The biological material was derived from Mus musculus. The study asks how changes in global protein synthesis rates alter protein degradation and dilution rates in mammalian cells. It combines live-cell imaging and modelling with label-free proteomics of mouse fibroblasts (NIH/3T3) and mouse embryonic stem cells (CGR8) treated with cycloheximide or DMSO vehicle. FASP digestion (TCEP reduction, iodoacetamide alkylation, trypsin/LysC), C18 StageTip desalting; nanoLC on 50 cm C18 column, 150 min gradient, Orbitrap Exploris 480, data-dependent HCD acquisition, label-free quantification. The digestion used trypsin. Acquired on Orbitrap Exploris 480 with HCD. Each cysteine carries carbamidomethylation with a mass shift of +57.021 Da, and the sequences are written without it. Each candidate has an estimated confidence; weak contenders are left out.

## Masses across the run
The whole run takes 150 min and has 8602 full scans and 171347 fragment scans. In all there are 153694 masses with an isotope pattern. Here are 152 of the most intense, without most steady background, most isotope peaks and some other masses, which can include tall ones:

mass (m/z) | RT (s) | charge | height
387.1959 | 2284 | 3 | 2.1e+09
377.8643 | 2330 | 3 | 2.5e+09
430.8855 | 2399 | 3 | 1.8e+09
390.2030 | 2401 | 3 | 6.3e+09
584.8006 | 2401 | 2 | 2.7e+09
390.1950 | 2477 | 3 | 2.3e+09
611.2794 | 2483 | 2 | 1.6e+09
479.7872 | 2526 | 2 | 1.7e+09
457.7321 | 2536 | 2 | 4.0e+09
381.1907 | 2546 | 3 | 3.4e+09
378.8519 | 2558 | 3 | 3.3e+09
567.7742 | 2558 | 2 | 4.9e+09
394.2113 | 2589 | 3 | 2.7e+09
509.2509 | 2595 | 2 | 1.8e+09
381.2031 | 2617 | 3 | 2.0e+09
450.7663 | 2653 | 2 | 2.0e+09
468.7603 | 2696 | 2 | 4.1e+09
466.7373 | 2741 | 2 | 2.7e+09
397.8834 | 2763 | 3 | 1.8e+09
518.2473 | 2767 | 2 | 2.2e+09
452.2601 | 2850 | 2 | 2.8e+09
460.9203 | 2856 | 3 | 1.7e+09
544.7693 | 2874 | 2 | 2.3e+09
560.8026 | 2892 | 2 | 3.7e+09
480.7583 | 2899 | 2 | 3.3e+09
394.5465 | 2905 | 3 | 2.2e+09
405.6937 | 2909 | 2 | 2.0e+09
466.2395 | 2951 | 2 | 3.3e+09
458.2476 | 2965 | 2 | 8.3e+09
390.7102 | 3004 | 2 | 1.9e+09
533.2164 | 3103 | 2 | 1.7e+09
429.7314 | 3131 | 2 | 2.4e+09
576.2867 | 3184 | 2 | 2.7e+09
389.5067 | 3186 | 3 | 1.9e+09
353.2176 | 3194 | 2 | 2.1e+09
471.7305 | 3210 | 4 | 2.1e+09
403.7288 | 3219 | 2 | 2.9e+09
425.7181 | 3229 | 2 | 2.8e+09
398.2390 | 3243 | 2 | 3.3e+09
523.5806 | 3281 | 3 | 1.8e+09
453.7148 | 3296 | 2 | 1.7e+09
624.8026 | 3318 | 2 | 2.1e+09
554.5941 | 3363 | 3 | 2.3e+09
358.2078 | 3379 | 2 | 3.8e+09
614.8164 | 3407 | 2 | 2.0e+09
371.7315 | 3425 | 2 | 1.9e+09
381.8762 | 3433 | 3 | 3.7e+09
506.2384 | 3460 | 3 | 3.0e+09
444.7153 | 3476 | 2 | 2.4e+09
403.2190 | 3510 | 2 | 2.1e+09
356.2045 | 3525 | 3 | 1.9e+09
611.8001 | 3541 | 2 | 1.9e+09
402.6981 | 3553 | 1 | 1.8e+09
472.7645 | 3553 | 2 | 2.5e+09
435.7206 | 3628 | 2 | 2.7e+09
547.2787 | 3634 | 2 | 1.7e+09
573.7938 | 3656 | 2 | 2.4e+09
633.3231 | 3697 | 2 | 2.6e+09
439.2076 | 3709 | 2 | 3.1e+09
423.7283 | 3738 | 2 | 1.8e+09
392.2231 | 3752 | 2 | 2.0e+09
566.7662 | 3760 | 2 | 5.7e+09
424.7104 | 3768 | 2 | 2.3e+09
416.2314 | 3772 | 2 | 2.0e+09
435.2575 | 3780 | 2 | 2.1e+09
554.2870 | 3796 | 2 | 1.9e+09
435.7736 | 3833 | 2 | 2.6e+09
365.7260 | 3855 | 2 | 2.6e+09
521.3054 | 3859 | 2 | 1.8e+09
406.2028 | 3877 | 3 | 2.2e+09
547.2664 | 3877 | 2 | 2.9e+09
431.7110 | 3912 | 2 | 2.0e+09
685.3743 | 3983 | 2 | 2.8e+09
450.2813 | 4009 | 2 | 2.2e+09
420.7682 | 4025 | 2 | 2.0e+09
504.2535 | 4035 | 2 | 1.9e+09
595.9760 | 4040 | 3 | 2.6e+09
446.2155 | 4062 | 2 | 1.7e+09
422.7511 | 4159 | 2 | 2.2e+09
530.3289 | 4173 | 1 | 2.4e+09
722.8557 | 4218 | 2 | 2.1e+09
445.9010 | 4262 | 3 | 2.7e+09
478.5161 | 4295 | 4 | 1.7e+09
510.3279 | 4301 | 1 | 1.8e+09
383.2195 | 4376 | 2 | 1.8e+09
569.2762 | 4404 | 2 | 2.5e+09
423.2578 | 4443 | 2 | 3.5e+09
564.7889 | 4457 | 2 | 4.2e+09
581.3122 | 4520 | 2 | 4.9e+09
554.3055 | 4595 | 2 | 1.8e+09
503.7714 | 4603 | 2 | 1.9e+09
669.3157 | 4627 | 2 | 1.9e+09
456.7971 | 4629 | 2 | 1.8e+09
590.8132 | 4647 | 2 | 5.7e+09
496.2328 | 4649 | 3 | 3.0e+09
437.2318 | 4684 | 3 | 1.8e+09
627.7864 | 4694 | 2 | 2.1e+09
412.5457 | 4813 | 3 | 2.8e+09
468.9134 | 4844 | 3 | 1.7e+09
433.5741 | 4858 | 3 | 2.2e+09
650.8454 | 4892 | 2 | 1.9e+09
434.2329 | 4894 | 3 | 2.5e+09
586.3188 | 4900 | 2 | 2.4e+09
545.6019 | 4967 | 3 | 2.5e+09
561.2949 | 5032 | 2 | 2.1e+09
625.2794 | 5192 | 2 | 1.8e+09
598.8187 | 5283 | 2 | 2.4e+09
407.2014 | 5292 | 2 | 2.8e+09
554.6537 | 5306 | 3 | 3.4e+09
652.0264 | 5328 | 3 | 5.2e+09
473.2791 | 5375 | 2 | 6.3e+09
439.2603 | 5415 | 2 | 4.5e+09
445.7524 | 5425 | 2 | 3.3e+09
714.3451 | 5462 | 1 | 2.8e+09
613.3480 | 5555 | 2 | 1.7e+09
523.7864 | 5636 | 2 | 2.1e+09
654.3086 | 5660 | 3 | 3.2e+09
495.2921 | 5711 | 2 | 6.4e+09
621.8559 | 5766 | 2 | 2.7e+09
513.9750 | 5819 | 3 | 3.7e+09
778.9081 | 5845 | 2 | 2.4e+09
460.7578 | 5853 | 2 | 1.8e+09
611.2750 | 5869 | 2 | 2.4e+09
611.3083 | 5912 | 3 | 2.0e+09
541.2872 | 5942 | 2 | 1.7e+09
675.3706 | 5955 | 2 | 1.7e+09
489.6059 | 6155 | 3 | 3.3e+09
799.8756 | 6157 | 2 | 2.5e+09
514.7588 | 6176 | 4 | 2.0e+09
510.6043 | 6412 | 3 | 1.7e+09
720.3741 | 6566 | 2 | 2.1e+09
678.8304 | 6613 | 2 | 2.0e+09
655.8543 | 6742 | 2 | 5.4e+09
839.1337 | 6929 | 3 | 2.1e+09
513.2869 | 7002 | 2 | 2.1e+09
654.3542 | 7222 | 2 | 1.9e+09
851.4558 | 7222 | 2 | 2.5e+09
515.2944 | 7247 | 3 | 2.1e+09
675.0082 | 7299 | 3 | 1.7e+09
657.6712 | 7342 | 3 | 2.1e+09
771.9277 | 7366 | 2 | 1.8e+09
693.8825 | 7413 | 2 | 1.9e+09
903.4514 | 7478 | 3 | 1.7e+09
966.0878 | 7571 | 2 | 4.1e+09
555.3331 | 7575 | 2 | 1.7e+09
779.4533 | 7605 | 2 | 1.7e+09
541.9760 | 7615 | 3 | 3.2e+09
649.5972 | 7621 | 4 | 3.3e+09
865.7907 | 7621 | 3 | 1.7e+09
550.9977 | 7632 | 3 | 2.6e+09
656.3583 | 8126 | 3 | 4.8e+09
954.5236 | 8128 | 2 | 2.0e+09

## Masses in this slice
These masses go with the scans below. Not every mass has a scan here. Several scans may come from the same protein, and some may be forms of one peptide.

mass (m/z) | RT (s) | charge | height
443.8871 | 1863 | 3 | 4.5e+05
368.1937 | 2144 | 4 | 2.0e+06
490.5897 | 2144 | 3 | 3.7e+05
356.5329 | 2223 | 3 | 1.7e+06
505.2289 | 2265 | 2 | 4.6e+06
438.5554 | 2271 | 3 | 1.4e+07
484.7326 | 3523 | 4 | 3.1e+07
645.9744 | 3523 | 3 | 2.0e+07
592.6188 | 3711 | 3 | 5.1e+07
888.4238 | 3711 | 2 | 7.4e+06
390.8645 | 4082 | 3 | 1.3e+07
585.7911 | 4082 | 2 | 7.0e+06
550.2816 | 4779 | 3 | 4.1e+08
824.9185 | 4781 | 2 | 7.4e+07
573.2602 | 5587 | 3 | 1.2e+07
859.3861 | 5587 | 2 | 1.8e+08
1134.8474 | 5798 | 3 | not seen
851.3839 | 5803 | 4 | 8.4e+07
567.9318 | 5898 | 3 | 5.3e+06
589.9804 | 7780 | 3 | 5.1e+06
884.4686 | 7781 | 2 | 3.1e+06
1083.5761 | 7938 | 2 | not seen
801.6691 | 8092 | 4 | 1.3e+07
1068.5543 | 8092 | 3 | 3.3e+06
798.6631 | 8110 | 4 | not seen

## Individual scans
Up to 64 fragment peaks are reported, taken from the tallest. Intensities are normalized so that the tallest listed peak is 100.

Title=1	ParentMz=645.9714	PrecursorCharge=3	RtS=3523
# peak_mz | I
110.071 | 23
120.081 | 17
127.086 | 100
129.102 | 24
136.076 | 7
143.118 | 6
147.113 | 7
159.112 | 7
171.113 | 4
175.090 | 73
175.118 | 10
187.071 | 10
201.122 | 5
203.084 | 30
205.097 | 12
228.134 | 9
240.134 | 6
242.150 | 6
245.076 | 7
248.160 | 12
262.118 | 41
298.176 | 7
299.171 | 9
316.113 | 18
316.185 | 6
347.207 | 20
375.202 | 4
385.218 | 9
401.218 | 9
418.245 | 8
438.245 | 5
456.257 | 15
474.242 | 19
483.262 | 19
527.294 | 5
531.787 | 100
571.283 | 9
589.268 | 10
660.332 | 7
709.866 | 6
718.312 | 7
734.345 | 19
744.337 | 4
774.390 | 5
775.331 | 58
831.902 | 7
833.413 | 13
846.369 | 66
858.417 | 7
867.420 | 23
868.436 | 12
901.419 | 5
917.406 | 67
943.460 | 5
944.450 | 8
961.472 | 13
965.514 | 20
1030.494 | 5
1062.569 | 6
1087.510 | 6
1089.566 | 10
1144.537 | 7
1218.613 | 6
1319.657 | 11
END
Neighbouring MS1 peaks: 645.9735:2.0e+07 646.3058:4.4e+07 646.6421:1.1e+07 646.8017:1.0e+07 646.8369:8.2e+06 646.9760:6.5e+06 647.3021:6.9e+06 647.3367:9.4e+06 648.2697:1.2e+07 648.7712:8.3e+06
First choice: AMADEVTEKQVYDAHTK
Confidence: very likely, 90%
Competing matches: none
Explained peaks: H immonium at 110.071, y1-H2O at 129.102, Y immonium at 136.076, y1 at 147.113, a2 at 175.090, b2 at 203.084, y2 at 248.160, internal ADE at 316.113, y3 at 385.218, y4-H2O at 438.245, y4 at 456.257, y5 at 571.283, y11++ at 660.332, y12++ at 709.866, b7 at 718.312, y6 at 734.345, y13++ at 774.390, y14++ at 831.902, y7 at 833.413, y15-H2O++ at 858.417, y15++ at 867.420, y8-H2O at 943.460, y8-NH3 at 944.450, y8 at 961.472, y9 at 1089.566, y10 at 1218.613, y11 at 1319.657

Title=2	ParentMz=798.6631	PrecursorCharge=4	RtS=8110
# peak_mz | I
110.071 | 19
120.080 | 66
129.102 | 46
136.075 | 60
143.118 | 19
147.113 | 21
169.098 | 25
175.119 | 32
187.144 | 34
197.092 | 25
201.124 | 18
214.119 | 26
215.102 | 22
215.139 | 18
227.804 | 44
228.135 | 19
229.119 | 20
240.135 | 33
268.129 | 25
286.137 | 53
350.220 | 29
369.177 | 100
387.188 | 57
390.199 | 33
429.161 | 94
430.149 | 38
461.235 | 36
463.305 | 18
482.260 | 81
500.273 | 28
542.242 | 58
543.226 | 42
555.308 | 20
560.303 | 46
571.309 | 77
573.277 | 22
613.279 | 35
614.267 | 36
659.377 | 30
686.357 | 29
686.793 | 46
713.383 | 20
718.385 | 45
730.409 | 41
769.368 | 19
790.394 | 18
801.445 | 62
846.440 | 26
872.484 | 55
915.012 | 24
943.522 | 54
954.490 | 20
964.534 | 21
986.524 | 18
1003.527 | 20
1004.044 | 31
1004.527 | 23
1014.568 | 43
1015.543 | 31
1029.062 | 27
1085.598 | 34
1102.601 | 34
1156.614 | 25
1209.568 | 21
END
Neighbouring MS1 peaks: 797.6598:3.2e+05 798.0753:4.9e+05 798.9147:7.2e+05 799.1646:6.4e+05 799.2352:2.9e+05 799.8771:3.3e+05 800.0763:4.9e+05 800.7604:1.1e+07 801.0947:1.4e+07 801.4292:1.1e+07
First choice: (ac)-ATATIALQVNGQQGGGSEPAAAAAAAAAAVVAAGDK
Confidence: very likely, 90%
Competing matches: none
Explained peaks: y1-H2O at 129.102, y1 at 147.113, internal PA at 169.098, internal TI-CO at 187.144, b2-H2O at 197.092, internal VN at 214.119, b2 at 215.102, internal TI at 215.139, internal QV at 228.135, internal PAA at 240.135, b3-H2O at 268.129, b3 at 286.137, b4-H2O at 369.177, b4 at 387.188, y4 at 390.199, y5 at 461.235, b5-H2O at 482.260, b5 at 500.273, y6 at 560.303, b6 at 571.309, y7 at 659.377, y8-NH3 at 713.383, y8 at 730.409, y9 at 801.445, y10 at 872.484, y11 at 943.522, y12 at 1014.568, y13 at 1085.598

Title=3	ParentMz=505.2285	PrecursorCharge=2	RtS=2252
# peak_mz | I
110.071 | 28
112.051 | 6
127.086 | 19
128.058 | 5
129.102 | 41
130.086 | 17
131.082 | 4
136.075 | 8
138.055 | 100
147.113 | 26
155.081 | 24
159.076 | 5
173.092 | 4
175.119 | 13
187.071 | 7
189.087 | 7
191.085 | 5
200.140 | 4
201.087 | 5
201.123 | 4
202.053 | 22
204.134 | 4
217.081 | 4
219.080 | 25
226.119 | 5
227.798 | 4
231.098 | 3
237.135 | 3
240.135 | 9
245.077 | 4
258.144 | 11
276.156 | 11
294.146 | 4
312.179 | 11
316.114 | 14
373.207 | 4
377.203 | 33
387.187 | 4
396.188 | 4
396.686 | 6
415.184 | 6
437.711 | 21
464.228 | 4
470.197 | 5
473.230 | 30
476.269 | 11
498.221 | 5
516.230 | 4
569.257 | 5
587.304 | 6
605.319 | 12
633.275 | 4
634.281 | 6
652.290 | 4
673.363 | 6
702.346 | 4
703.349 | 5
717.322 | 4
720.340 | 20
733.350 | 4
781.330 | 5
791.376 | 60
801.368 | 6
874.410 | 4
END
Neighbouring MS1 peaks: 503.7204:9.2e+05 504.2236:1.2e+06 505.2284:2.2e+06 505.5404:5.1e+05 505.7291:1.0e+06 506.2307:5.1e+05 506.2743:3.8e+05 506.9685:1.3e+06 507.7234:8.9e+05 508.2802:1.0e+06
First choice: AM(ox)ADEVTEK
Confidence: near certain, 99%
Competing matches: none
Explained peaks: y1-H2O at 129.102, y1-NH3 at 130.086, y1 at 147.113, b2-CH4SO at 155.081, a2 at 191.085, b2 at 219.080, b3-CH4SO at 226.119, y2-H2O at 258.144, y2 at 276.156, internal ADE at 316.114, y3 at 377.203, y7-H2O++ at 387.187, y7++ at 396.188, internal ADEV at 415.184, prec-CH4SO++ at 473.230, y4 at 476.269, b6-CH4SO at 569.257, y5-H2O at 587.304, y5 at 605.319, y6 at 720.340, y7 at 791.376, y8-CH4SO at 874.410

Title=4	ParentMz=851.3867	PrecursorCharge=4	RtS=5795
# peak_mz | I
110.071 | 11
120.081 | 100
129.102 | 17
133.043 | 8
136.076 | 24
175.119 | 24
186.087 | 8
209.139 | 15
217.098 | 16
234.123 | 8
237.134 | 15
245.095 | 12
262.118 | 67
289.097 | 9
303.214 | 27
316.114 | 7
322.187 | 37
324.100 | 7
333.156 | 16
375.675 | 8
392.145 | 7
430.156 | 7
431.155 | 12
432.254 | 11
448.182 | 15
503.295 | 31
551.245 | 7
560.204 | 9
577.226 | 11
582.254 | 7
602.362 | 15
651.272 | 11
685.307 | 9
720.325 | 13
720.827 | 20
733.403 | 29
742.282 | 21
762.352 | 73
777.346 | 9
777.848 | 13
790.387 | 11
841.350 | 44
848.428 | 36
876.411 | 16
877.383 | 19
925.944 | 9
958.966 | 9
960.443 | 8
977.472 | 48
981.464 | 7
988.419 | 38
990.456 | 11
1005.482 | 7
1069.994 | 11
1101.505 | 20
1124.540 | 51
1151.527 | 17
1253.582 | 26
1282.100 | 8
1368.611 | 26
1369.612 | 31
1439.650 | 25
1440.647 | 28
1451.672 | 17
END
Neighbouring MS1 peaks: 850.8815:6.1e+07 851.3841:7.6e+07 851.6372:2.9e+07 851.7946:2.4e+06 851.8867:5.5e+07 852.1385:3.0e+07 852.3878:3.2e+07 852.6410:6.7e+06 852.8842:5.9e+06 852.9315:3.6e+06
First choice: HVTEDCVFIYCQVGDKPYWKDPNNDFR
Confidence: near certain, 99%
Competing matches: none
Explained peaks: H immonium at 110.071, F immonium at 120.081, C(cam) immonium at 133.043, Y immonium at 136.076, y1 at 175.119, a2 at 209.139, b2 at 237.134, internal CQ at 289.097, y2 at 322.187, internal YC at 324.100, y5++ at 333.156, b5 at 582.254, b6 at 742.282, y6 at 762.352, y12++ at 790.387, b7 at 841.350, y14++ at 876.411, y7 at 877.383, y15++ at 925.944, y16-NH3++ at 981.464, b8 at 988.419, y8 at 1005.482, y17++ at 1069.994, b9 at 1101.505, y18++ at 1151.527, b22++ at 1369.612, y11 at 1451.672
Probably mixed in: FNADEFEDMVAEKR (2+, m/z 850.88): b2 at 262.118, y2 at 303.214, y3 at 432.254, b4 at 448.182, y4 at 503.295, b5 at 577.226, y5 at 602.362, y6 at 733.403, y7 at 848.428, y8 at 977.472, y9 at 1124.540, y10 at 1253.582, y11 at 1368.611, y12 at 1439.650

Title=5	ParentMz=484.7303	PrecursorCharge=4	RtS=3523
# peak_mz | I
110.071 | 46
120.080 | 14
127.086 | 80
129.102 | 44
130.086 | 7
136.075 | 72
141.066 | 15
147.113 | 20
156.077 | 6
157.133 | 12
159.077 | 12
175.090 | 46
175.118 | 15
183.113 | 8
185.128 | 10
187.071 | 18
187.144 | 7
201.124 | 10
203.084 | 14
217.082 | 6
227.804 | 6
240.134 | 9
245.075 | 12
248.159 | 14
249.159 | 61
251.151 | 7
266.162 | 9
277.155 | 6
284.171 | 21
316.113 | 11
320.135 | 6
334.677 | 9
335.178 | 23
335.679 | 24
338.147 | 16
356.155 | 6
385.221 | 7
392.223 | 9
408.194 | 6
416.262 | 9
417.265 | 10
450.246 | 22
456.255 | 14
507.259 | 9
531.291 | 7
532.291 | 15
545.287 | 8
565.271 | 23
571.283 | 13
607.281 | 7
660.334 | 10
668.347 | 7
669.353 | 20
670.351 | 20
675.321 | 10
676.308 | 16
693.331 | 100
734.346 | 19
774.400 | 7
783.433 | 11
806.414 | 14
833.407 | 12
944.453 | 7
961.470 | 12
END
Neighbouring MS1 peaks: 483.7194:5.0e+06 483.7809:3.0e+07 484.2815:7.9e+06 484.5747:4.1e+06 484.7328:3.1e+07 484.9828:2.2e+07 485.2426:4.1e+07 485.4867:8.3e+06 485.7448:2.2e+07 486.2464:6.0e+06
Same neutral mass as scan 1, in a different charge state and at about the same time. Shared peaks include that scan's y3, y4, y5, y6, y7, y8, y11++ and y13++.
First choice: AMADEVTEKQVYDAHTK
Confidence: very likely, 90%
Competing matches: none
Explained peaks: H immonium at 110.071, y1-H2O at 129.102, y1-NH3 at 130.086, Y immonium at 136.075, y1 at 147.113, a2 at 175.090, b2 at 203.084, y2 at 248.159, internal ADE at 316.113, y3 at 385.221, y4 at 456.255, y9++ at 545.287, y5 at 571.283, y11++ at 660.334, y6 at 734.346, y13++ at 774.400, y7 at 833.407, y8-NH3 at 944.453, y8 at 961.470

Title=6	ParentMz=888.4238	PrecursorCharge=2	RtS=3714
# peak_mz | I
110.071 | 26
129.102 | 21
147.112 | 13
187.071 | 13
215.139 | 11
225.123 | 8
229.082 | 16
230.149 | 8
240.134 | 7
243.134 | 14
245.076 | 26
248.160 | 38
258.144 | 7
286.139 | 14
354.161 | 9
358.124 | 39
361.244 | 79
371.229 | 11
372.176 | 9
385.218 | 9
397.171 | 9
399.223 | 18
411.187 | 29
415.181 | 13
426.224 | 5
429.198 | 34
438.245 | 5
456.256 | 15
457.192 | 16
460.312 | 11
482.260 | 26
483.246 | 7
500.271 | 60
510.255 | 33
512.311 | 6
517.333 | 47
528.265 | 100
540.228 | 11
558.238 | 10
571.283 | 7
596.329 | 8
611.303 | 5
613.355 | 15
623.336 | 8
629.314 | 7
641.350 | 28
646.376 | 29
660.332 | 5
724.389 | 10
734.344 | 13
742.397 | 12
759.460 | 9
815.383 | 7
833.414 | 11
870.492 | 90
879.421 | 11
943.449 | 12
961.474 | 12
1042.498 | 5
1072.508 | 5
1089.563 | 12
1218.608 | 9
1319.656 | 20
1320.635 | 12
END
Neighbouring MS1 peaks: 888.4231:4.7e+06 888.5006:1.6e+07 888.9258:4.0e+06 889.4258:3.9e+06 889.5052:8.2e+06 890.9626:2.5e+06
Against scan 5, this peptide measures about 160.06 Da lighter. Shared peaks include scan 5's y2, y3, y4, y5, y6, y7, y8 and y11++.
First choice: (ac)-ADEVTEKQVYDAHTK
Confidence: near certain, 99%
Competing matches: none
Explained peaks: H immonium at 110.071, y1-H2O at 129.102, y1 at 147.112, b2 at 229.082, y2-H2O at 230.149, y2 at 248.160, b3 at 358.124, y3 at 385.218, a4 at 429.198, y4-H2O at 438.245, y4 at 456.256, b4 at 457.192, b5-H2O at 540.228, b5 at 558.238, y5 at 571.283, y11++ at 660.332, y6 at 734.344, b7 at 815.383, y7 at 833.414, prec-H2O++ at 879.421, y8 at 961.474, b9 at 1042.498, y9 at 1089.563, y10 at 1218.608, y11 at 1319.656

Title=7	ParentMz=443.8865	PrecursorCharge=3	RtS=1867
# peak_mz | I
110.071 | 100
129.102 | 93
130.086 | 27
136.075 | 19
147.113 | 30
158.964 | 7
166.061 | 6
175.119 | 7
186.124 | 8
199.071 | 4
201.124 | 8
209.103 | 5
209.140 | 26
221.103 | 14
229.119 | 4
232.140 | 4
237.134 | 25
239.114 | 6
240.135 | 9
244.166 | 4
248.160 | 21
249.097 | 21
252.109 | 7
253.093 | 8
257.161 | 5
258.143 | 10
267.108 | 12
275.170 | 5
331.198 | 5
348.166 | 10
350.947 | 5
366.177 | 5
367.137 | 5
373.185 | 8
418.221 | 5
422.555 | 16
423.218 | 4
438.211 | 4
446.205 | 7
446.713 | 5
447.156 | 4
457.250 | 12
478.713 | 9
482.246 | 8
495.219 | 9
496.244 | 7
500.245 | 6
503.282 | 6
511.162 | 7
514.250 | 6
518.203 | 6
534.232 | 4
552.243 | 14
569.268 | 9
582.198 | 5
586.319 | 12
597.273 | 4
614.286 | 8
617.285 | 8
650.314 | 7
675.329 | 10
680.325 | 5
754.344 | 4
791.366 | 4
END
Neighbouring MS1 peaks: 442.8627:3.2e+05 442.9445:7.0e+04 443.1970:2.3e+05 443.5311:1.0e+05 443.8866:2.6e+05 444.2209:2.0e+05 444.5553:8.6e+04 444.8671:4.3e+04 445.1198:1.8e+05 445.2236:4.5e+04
First choice: HVEEGKM(ox)EVQK
Confidence: near certain, 99%
Competing matches: none
Explained peaks: H immonium at 110.071, y1-H2O at 129.102, y1-NH3 at 130.086, y1 at 147.113, a2 at 209.140, b2 at 237.134, y2-H2O at 257.161, y2-NH3 at 258.143, y2 at 275.170, b3-H2O at 348.166, b3 at 366.177, y7++ at 418.221, prec-CH4SO+++ at 422.555, prec-NH3+++ at 438.211, b8++ at 478.713, b4 at 495.219, y4 at 503.282, b5-H2O at 534.232, b5 at 552.243, y5-CH4SO at 586.319, y5 at 650.314

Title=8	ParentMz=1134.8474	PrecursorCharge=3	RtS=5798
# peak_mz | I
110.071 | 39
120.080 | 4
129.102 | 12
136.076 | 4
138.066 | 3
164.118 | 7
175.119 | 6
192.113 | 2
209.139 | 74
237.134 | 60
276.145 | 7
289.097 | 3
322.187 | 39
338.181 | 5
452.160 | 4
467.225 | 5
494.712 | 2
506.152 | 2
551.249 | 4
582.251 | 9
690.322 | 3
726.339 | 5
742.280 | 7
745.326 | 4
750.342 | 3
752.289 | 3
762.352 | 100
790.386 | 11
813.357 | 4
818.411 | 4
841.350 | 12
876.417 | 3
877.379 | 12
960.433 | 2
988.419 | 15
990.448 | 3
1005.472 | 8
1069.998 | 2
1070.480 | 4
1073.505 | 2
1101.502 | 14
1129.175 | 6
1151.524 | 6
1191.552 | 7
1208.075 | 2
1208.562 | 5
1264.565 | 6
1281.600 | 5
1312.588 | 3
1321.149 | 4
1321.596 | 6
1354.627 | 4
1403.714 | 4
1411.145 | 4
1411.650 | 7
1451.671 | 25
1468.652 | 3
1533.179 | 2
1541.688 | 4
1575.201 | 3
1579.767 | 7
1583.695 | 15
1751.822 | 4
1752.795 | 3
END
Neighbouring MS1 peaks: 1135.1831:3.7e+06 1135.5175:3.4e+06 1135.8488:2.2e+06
The same neutral mass as scan 4, at another charge and at about the same time. Recurring here: that scan's y6, y7, y8, y11, y12++, y14++, y17++ and y18++.
First choice: HVTEDCVFIYCQVGDKPYWKDPNNDFR
Confidence: near certain, 99%
Competing matches: none
Explained peaks: H immonium at 110.071, F immonium at 120.080, Y immonium at 136.076, y1 at 175.119, a2 at 209.139, b2 at 237.134, internal CQ at 289.097, y2 at 322.187, b3 at 338.181, internal YCQ at 452.160, b4 at 467.225, b8++ at 494.712, internal TEDC at 506.152, b5 at 582.251, internal PYWKD at 690.322, y11++ at 726.339, b6 at 742.280, y6-NH3 at 745.326, y6 at 762.352, y12++ at 790.386, a7 at 813.357, b7 at 841.350, y14++ at 876.417, y7 at 877.379, b8 at 988.419, y8 at 1005.472, y17++ at 1069.998, a9 at 1073.505, b9 at 1101.502, prec-NH3+++ at 1129.175, y18++ at 1151.524, y9 at 1191.552, b10 at 1264.565, y20++ at 1281.600, b21-NH3++ at 1312.588, y10 at 1354.627, y22++ at 1411.145, y22++ M+1 at 1411.650, y11 at 1451.671, y23++ at 1468.652, y24++ at 1533.179, y25-NH3++ at 1575.201, y12 at 1579.767, y25++ at 1583.695, y14 at 1751.822

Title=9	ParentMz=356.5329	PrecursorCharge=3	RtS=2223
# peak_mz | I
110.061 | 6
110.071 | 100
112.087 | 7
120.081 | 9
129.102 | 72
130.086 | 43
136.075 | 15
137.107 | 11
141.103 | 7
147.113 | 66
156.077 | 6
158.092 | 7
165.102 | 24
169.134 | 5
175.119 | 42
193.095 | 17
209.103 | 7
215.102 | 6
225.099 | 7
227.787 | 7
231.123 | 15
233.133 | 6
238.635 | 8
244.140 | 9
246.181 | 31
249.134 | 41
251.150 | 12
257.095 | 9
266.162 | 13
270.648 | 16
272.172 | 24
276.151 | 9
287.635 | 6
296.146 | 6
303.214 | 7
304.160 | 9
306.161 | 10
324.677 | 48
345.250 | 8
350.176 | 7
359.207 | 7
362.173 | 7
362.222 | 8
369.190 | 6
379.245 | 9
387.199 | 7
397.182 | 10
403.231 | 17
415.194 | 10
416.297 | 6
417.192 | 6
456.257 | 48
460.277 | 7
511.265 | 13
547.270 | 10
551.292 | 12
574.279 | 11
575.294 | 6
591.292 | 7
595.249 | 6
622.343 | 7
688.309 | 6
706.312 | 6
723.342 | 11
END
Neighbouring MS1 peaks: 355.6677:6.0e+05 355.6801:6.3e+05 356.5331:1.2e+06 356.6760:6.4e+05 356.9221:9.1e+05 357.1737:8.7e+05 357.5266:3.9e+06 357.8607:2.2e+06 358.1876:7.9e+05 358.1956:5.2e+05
First choice: KHLNDDVVK
Confidence: near certain, 99%
Competing matches: none
Explained peaks: H immonium at 110.071, y1-H2O at 129.102, y1-NH3 at 130.086, y1 at 147.113, b4-NH3++ at 238.635, y2 at 246.181, b2-NH3 at 249.134, b2 at 266.162, b5-NH3++ at 296.146, y3 at 345.250, b6++ at 362.173, b3-NH3 at 362.222, b3 at 379.245, y4 at 460.277, b5-NH3 at 591.292, b6-NH3 at 706.312, b6 at 723.342

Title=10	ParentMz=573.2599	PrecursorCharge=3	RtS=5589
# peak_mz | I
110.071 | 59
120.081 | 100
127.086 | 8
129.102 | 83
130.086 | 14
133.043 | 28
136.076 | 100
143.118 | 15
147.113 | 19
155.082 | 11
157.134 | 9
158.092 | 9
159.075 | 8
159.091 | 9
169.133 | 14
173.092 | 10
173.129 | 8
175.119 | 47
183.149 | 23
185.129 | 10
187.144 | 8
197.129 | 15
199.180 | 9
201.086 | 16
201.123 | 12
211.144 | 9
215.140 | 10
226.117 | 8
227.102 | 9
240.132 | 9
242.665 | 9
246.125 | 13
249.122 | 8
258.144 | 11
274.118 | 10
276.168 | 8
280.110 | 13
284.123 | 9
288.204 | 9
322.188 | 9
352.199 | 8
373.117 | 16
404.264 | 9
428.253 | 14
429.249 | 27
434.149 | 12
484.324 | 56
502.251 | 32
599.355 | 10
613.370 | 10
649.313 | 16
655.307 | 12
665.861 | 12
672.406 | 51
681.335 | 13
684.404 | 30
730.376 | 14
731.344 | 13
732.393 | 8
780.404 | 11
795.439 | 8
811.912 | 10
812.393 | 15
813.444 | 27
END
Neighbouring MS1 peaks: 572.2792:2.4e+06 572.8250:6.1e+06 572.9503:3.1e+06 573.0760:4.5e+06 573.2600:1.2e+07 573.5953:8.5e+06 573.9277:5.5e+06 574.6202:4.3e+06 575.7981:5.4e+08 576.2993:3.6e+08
First choice: SWCPDCVEAEPVIR
Confidence: near certain, 99%
Competing matches: none
Explained peaks: C(cam) immonium at 133.043, y1-NH3 at 158.092, W immonium at 159.091, y1 at 175.119, y4++ at 242.665, a2 at 246.125, b2 at 274.118, y2 at 288.204, internal CPD at 373.117, b3 at 434.149, y4 at 484.324, y5 at 613.370, y6 at 684.404, y7-H2O at 795.439, y7 at 813.444

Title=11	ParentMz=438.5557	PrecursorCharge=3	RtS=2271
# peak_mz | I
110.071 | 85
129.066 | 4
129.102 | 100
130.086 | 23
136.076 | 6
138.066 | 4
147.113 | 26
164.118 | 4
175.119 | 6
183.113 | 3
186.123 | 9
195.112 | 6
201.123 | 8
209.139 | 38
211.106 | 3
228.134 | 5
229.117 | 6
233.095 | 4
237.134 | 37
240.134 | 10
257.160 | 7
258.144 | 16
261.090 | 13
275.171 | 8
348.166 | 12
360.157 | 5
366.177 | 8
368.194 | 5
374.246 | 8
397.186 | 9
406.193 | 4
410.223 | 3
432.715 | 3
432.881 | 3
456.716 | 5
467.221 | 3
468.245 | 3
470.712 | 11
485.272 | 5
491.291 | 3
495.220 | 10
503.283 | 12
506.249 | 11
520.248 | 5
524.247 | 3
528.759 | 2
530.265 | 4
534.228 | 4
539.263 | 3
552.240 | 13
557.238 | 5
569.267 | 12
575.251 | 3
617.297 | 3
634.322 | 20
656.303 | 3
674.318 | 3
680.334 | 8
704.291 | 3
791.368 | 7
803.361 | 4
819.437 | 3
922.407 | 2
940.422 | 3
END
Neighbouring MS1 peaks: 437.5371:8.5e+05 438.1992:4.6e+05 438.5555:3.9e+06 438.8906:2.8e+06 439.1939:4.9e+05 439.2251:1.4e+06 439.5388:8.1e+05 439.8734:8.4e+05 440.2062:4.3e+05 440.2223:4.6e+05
Relative to scan 7, the neutral mass is about 15.99 Da lighter. The peaks in common include scan 7's b2, b3, b4, b5, y1, y2 and y4. Shifted by that mass, divided by the ion's charge: that scan's b8++ to 470.712, y5 to 634.322, y7++ to 410.223.
First choice: HVEEGKMEVQK
Confidence: near certain, 99%
Competing matches: none
Explained peaks: H immonium at 110.071, y1-H2O at 129.102, y1-NH3 at 130.086, y1 at 147.113, internal GK at 186.123, internal VE-CO at 201.123, a2 at 209.139, internal VE-H2O at 211.106, internal VQ at 228.134, internal VE at 229.117, internal ME-CO at 233.095, b2 at 237.134, y2-H2O at 257.160, y2-NH3 at 258.144, internal ME at 261.090, y2 at 275.171, b3-H2O at 348.166, internal MEV at 360.157, b3 at 366.177, b7-H2O++ at 397.186, b7++ at 406.193, y7++ at 410.223, prec-NH3+++ at 432.881, a4 at 467.221, b8++ at 470.712, y4-H2O at 485.272, b4 at 495.220, y4 at 503.283, b9++ at 520.248, a5 at 524.247, y9-H2O++ at 530.265, b5-H2O at 534.228, y9++ at 539.263, b5 at 552.240, y5-NH3 at 617.297, y5 at 634.322, b6 at 680.334, y7 at 819.437, b8-H2O at 922.407, b8 at 940.422

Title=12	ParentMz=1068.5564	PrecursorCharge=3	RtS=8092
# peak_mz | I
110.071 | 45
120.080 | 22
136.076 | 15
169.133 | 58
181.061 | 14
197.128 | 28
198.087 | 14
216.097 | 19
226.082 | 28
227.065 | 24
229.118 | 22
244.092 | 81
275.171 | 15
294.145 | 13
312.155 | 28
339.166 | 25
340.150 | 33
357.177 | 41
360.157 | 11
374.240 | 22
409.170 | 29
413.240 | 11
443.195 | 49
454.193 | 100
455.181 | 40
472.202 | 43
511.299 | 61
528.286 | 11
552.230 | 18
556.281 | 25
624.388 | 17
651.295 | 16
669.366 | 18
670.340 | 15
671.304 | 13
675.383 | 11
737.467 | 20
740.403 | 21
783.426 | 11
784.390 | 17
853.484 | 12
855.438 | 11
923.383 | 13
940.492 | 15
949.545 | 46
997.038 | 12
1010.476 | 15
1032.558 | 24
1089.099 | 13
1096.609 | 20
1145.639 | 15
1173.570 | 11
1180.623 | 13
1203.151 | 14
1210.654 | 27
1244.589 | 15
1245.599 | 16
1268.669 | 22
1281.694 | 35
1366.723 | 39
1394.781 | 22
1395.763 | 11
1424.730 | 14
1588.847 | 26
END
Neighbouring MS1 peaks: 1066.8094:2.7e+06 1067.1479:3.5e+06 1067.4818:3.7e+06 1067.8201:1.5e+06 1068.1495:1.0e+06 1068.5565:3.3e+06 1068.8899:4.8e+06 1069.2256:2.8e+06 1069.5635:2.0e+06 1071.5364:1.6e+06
First choice: QDLDPVMDLLALYQGHLANFPDIIHVQK
Confidence: near certain, 99%
Competing matches: none
Explained peaks: H immonium at 110.071, F immonium at 120.080, Y immonium at 136.076, internal PV-CO at 169.133, internal PV at 197.128, a2 at 216.097, b2-H2O at 226.082, b2-NH3 at 227.065, internal DL at 229.118, b2 at 244.092, y2 at 275.171, internal DPV at 312.155, b3-H2O at 339.166, b3-NH3 at 340.150, b3 at 357.177, internal MDL at 360.157, y3 at 374.240, internal DLLA at 413.240, internal DPVM at 443.195, b4-H2O at 454.193, b4-NH3 at 455.181, b4 at 472.202, y4 at 511.299, b5-NH3 at 552.230, internal PVMDL at 556.281, y5 at 624.388, b6-NH3 at 651.295, internal PVMDLL at 669.366, internal PDIIHV at 675.383, y6 at 737.467, y16++ at 940.492, y8 at 949.545, y17++ at 997.038, y18++ at 1032.558, y19++ at 1089.099, y9 at 1096.609, y20++ at 1145.639, y21++ at 1203.151, y10 at 1210.654, y22++ at 1268.669, y11 at 1281.694, y24++ at 1366.723, y12 at 1394.781, y14 at 1588.847

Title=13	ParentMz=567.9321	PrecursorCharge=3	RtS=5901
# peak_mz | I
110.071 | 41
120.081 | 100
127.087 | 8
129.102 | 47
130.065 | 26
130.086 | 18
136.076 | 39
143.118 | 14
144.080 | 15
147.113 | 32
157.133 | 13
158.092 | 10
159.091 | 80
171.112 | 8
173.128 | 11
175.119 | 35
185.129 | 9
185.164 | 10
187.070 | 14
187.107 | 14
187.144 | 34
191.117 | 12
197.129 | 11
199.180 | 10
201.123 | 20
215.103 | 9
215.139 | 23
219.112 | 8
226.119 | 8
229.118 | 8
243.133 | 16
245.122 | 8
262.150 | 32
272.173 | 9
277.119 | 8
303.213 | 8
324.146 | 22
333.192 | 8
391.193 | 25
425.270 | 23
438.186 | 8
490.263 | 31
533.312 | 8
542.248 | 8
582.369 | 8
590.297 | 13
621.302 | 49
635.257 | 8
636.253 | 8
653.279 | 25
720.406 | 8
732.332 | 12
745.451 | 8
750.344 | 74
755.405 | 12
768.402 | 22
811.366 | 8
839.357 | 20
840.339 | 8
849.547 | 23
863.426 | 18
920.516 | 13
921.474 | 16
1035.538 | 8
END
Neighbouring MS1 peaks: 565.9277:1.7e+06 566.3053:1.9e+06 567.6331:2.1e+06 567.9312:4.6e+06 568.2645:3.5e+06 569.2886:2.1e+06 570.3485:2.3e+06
First choice: WHNSQWLEMVESR
Confidence: near certain, 99%
Competing matches: none
Explained peaks: H immonium at 110.071, y1-NH3 at 158.092, W immonium at 159.091, y1 at 175.119, internal VE-CO at 201.123, internal LE-CO at 215.139, internal VE at 229.118, internal LE at 243.133, y2-NH3 at 245.122, y2 at 262.150, b2 at 324.146, y3 at 391.193, b3 at 438.186, y4 at 490.263, y5 at 621.302, b5-NH3 at 636.253, b5 at 653.279, y6-H2O at 732.332, y6 at 750.344, a6 at 811.366, b6 at 839.357, y7 at 863.426

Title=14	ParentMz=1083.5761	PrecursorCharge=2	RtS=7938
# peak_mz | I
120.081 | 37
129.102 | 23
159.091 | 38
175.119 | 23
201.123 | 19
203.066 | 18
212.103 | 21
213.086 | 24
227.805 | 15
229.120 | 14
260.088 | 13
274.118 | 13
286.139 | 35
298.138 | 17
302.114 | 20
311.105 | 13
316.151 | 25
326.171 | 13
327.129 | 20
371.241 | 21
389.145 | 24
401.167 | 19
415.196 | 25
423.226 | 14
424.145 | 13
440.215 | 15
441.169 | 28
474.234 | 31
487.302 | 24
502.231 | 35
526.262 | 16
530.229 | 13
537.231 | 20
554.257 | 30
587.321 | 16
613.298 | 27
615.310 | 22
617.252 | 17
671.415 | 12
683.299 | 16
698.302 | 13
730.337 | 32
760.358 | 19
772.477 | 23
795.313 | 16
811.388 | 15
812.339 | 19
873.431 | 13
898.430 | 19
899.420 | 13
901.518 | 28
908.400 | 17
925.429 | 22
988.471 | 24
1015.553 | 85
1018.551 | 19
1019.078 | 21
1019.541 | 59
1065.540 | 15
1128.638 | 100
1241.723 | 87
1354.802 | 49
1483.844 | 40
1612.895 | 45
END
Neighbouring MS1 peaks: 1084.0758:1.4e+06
First choice: NPDNLEELLLNETALGALAR
Confidence: near certain, 99%
Competing matches: none
Explained peaks: y1 at 175.119, b2 at 212.103, internal PD at 213.086, b3 at 327.129, b4-NH3 at 424.145, internal PDNL at 440.215, b4 at 441.169, y5 at 487.302, a5 at 526.262, b5-NH3 at 537.231, b5 at 554.257, y7 at 671.415, b6 at 683.299, internal PDNLEE at 698.302, y8 at 772.477, b7-NH3 at 795.313, b7 at 812.339, y9 at 901.518, b8-NH3 at 908.400, b8 at 925.429, y10 at 1015.553, y11 at 1128.638, y12 at 1241.723, y13 at 1354.802, y14 at 1483.844, y15 at 1612.895

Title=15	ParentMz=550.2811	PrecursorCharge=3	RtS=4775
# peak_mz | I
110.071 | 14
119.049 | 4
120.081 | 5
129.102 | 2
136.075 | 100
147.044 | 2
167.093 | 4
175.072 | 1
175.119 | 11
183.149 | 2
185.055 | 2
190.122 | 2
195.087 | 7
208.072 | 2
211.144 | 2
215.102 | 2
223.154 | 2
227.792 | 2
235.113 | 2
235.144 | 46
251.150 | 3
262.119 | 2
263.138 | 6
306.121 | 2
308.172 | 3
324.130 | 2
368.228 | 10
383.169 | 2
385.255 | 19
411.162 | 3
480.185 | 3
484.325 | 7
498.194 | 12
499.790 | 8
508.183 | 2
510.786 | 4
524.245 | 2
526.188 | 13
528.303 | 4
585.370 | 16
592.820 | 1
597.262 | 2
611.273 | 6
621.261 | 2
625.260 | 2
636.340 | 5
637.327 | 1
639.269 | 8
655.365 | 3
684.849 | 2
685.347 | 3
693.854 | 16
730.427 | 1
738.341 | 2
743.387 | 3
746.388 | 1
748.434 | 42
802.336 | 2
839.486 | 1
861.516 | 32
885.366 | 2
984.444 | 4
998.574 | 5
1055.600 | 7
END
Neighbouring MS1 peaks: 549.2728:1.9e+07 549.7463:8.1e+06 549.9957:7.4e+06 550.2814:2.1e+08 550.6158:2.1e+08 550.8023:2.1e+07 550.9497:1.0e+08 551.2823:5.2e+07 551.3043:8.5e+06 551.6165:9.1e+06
First choice: YVDSEGHLYTVPIR
Confidence: near certain, 99%
Competing matches: none
Explained peaks: H immonium at 110.071, Y immonium at 136.075, internal GH-CO at 167.093, y1 at 175.119, internal PI-CO at 183.149, internal GH at 195.087, internal PI at 211.144, internal VD at 215.102, internal HL-CO at 223.154, a2 at 235.144, internal HL at 251.150, b2 at 263.138, internal EGH-H2O at 306.121, internal GHL at 308.172, internal EGH at 324.130, y3-NH3 at 368.228, y3 at 385.255, internal SEGH at 411.162, y4 at 484.325, y8++ at 499.790, y9++ at 528.303, y5 at 585.370, y10++ at 592.820, y11++ at 636.340, y12-H2O++ at 684.849, y12-NH3++ at 685.347, y12++ at 693.854, y6-H2O at 730.427, y13++ at 743.387, y6 at 748.434, y7 at 861.516, y8 at 998.574, y9 at 1055.600

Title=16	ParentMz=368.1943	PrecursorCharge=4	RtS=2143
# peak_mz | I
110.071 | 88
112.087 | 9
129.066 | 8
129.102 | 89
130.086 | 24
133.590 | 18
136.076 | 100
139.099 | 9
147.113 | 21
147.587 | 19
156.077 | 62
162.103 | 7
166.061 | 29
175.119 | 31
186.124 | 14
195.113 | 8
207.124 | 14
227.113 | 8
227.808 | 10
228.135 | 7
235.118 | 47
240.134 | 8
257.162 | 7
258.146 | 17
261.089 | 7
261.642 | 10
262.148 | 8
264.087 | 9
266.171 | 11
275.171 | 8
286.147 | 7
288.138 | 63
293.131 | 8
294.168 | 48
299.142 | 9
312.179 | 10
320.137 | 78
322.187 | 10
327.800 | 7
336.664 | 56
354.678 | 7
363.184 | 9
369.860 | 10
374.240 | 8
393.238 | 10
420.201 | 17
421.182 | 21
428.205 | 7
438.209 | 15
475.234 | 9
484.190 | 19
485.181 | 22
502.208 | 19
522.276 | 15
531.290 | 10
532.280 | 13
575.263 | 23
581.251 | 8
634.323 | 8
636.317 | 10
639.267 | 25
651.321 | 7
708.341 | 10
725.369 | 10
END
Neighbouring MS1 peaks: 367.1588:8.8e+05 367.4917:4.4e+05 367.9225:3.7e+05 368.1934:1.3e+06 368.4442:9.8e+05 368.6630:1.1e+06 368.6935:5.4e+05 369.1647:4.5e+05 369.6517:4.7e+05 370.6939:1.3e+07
Against scan 11, this peptide measures about 156.10 Da heavier. The peaks in common include that scan's y1, y2 and y5. Shifted by that mass: that scan's b2 to 393.238 (b3 here), b3 to 522.276 (b4 here), b4 to 651.321 (b5 here), b5 to 708.341 (b6 here).
First choice: RHVEEGKMEVQK
Confidence: near certain, 99%
Competing matches: none
Explained peaks: H immonium at 110.071, R-NH3 immonium at 112.087, y1-H2O at 129.102, y1-NH3 at 130.086, y1 at 147.113, b2++ at 147.587, y2-H2O at 257.162, y2-NH3 at 258.146, b4++ at 261.642, a2 at 266.171, y2 at 275.171, b2 at 294.168, b6++ at 354.678, y3 at 374.240, b3 at 393.238, b8-H2O++ at 475.234, b4 at 522.276, y5 at 634.323, b5 at 651.321, b6 at 708.341

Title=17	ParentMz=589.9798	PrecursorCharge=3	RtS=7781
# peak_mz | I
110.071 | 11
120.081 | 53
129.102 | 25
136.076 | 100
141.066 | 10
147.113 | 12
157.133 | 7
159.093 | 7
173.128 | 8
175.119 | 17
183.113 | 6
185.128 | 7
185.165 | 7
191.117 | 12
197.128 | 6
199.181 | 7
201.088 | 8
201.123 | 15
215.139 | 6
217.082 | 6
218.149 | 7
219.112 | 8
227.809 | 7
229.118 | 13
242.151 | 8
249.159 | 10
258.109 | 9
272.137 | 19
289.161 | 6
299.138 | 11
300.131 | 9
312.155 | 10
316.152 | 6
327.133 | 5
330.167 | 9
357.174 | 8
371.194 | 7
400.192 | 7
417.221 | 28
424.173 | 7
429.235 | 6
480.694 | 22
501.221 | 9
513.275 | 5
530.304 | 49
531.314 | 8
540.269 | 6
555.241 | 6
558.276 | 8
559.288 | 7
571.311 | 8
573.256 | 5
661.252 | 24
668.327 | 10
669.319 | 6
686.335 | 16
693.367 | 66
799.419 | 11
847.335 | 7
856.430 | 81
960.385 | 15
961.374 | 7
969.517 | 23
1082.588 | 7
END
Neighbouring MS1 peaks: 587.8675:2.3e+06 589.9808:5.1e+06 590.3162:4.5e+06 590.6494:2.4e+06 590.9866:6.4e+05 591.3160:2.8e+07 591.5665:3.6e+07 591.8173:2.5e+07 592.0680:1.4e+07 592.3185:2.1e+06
First choice: LSEVEQLLYYLQNR
Confidence: near certain, 99%
Competing matches: none
Explained peaks: Y immonium at 136.076, a2 at 173.128, y1 at 175.119, b2-H2O at 183.113, b2 at 201.123, internal SE at 217.082, internal EV at 229.118, internal QL at 242.151, internal EQ at 258.109, y2-NH3 at 272.137, y2 at 289.161, internal YY-CO at 299.138, b3-H2O at 312.155, internal SEV at 316.152, internal YY at 327.133, b3 at 330.167, internal VEQ at 357.174, internal EQL at 371.194, y3-NH3 at 400.192, y3 at 417.221, b4 at 429.235, y4-NH3 at 513.275, y4 at 530.304, b5-H2O at 540.269, b5 at 558.276, b6-H2O at 668.327, b6 at 686.335, y5 at 693.367, b7 at 799.419, y6 at 856.430, y7 at 969.517

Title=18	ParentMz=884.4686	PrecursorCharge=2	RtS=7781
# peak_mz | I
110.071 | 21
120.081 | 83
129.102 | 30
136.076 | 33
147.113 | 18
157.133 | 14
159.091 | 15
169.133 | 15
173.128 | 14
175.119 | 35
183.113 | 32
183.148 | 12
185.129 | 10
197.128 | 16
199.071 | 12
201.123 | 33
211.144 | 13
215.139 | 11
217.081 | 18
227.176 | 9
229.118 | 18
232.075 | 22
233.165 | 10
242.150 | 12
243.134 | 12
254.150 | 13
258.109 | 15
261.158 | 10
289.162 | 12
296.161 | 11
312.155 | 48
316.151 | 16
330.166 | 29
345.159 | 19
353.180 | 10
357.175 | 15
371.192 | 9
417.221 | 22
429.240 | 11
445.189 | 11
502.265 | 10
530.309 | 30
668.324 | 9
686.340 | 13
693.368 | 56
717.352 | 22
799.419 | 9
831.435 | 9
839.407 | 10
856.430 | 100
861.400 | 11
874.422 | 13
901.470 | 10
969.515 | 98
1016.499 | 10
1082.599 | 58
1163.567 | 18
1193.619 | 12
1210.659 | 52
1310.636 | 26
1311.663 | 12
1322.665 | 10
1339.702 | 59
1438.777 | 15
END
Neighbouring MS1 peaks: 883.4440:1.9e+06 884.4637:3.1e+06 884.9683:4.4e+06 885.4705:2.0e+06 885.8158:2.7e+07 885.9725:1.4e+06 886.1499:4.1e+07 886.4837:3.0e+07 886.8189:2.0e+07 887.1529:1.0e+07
The same neutral mass as scan 17, at another charge and at about the same time. Shared peaks include scan 17's b7, y1, y2, y3, y4, y5, y6 and y7.
First choice: LSEVEQLLYYLQNR
Confidence: near certain, 99%
Competing matches: none
Explained peaks: Y immonium at 136.076, a2 at 173.128, y1 at 175.119, b2-H2O at 183.113, internal SE-H2O at 199.071, b2 at 201.123, internal SE at 217.081, internal LL at 227.176, internal EV at 229.118, internal QL at 242.150, internal EQ at 258.109, y2 at 289.162, b3-H2O at 312.155, internal SEV at 316.151, b3 at 330.166, internal EQL-H2O at 353.180, internal VEQ at 357.175, internal EQL at 371.192, y3 at 417.221, y4 at 530.309, b6-H2O at 668.324, b6 at 686.340, y5 at 693.368, b7 at 799.419, y6-NH3 at 839.407, y6 at 856.430, y7 at 969.515, y8 at 1082.599, y9 at 1210.659, y10-NH3 at 1322.665, y10 at 1339.702, y11 at 1438.777
Probably mixed in: ACLIFFDEIDAIGGAR (2+, m/z 884.44): b2 at 232.075, b3 at 345.159, y9 at 901.470, y10 at 1016.499, y11 at 1163.567, y12 at 1310.636

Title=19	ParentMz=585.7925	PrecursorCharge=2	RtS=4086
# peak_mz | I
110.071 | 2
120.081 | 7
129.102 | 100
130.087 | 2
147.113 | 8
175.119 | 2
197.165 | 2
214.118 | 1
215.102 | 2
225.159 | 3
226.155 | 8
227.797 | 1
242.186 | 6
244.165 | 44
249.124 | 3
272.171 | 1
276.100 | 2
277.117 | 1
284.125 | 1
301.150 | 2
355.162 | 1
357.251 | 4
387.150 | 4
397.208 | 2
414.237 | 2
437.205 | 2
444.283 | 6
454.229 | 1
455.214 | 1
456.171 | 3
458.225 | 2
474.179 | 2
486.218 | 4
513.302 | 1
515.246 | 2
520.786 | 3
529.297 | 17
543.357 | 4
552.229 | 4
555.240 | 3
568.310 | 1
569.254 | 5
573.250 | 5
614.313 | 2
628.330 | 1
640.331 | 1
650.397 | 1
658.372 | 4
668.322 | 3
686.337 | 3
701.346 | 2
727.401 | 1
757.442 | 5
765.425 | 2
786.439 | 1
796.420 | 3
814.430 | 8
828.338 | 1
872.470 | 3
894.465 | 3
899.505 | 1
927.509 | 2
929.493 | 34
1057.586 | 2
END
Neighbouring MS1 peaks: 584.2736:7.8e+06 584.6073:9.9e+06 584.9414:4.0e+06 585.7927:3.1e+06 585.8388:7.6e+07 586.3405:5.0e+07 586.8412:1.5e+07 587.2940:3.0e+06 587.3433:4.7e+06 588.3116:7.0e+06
First choice: FEEDFISKR
Confidence: very likely, 90%
Competing matches: none
Explained peaks: F immonium at 120.081, y1 at 175.119, a2 at 249.124, b2 at 277.117, y5 at 650.397, y6 at 765.425, y7 at 894.465
Probably mixed in: LKGDVDVSLPK (2+, m/z 585.84): y1 at 147.113, b2 at 242.186, y2 at 244.165, y3 at 357.251, b4 at 414.237, y4 at 444.283, b5 at 513.302, b6 at 628.330, y6 at 658.372, b7 at 727.401, y7 at 757.442, b8 at 814.430, y8 at 872.470, b9 at 927.509, y9 at 929.493, y10 at 1057.586

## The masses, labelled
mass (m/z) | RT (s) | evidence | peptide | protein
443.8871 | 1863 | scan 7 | HVEEGKM(ox)EVQK | Snx18
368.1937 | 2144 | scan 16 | RHVEEGKMEVQK | Snx18
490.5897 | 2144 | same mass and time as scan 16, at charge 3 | RHVEEGKMEVQK | Snx18
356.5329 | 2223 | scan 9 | KHLNDDVVK | Cav1
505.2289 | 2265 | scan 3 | AM(ox)ADEVTEK | Cav1
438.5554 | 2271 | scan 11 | HVEEGKMEVQK | Snx18
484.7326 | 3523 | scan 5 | AMADEVTEKQVYDAHTK | Cav1
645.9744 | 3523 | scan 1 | AMADEVTEKQVYDAHTK | Cav1
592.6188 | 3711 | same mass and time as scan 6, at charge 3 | (ac)-ADEVTEKQVYDAHTK | Cav1
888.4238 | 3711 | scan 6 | (ac)-ADEVTEKQVYDAHTK | Cav1
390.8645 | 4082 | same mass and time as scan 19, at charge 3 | FEEDFISKR | Snx18
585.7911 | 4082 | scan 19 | FEEDFISKR | Snx18
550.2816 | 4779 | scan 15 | YVDSEGHLYTVPIR | Cav1
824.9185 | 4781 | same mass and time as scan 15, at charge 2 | YVDSEGHLYTVPIR | Cav1
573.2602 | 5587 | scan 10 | SWCPDCVEAEPVIR | Txndc17
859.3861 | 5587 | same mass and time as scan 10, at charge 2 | SWCPDCVEAEPVIR | Txndc17
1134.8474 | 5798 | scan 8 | HVTEDCVFIYCQVGDKPYWKDPNNDFR | Txndc17
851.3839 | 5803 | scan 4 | HVTEDCVFIYCQVGDKPYWKDPNNDFR | Txndc17
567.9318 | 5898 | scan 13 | WHNSQWLEMVESR | Kifap3
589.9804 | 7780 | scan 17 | LSEVEQLLYYLQNR | Kifap3
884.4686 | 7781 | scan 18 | LSEVEQLLYYLQNR | Kifap3
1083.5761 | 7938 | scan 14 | NPDNLEELLLNETALGALAR | Kifap3
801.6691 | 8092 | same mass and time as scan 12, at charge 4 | QDLDPVMDLLALYQGHLANFPDIIHVQK | Snx18
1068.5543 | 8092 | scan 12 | QDLDPVMDLLALYQGHLANFPDIIHVQK | Snx18
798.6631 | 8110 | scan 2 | (ac)-ATATIALQVNGQQGGGSEPAAAAAAAAAAVVAAGDK | Puf60

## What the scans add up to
- Scans 1, 3, 5, 6, 9 and 15: 5 peptides of Caveolin-1 (Cav1, P49817). These scans cover residues 6-19, 31-47 and 57-65 of its 178 residues.
- Scans 4, 8 and 10: 2 peptides of Thioredoxin domain-containing protein 17 (Txndc17, Q9CQM5). These scans cover residues 41-54 and 59-85 of its 123 residues.
- Scans 7, 11, 12, 16 and 19: 4 peptides of Sorting nexin-18 (Snx18, Q91ZR2). These scans cover residues 334-342, 503-530 and 541-552 of its 614 residues.
- Scans 13, 14, 17 and 18: 3 peptides of Kinesin-associated protein 3 (Kifap3, P70188). These scans cover residues 86-99, 162-181 and 678-690 of its 793 residues.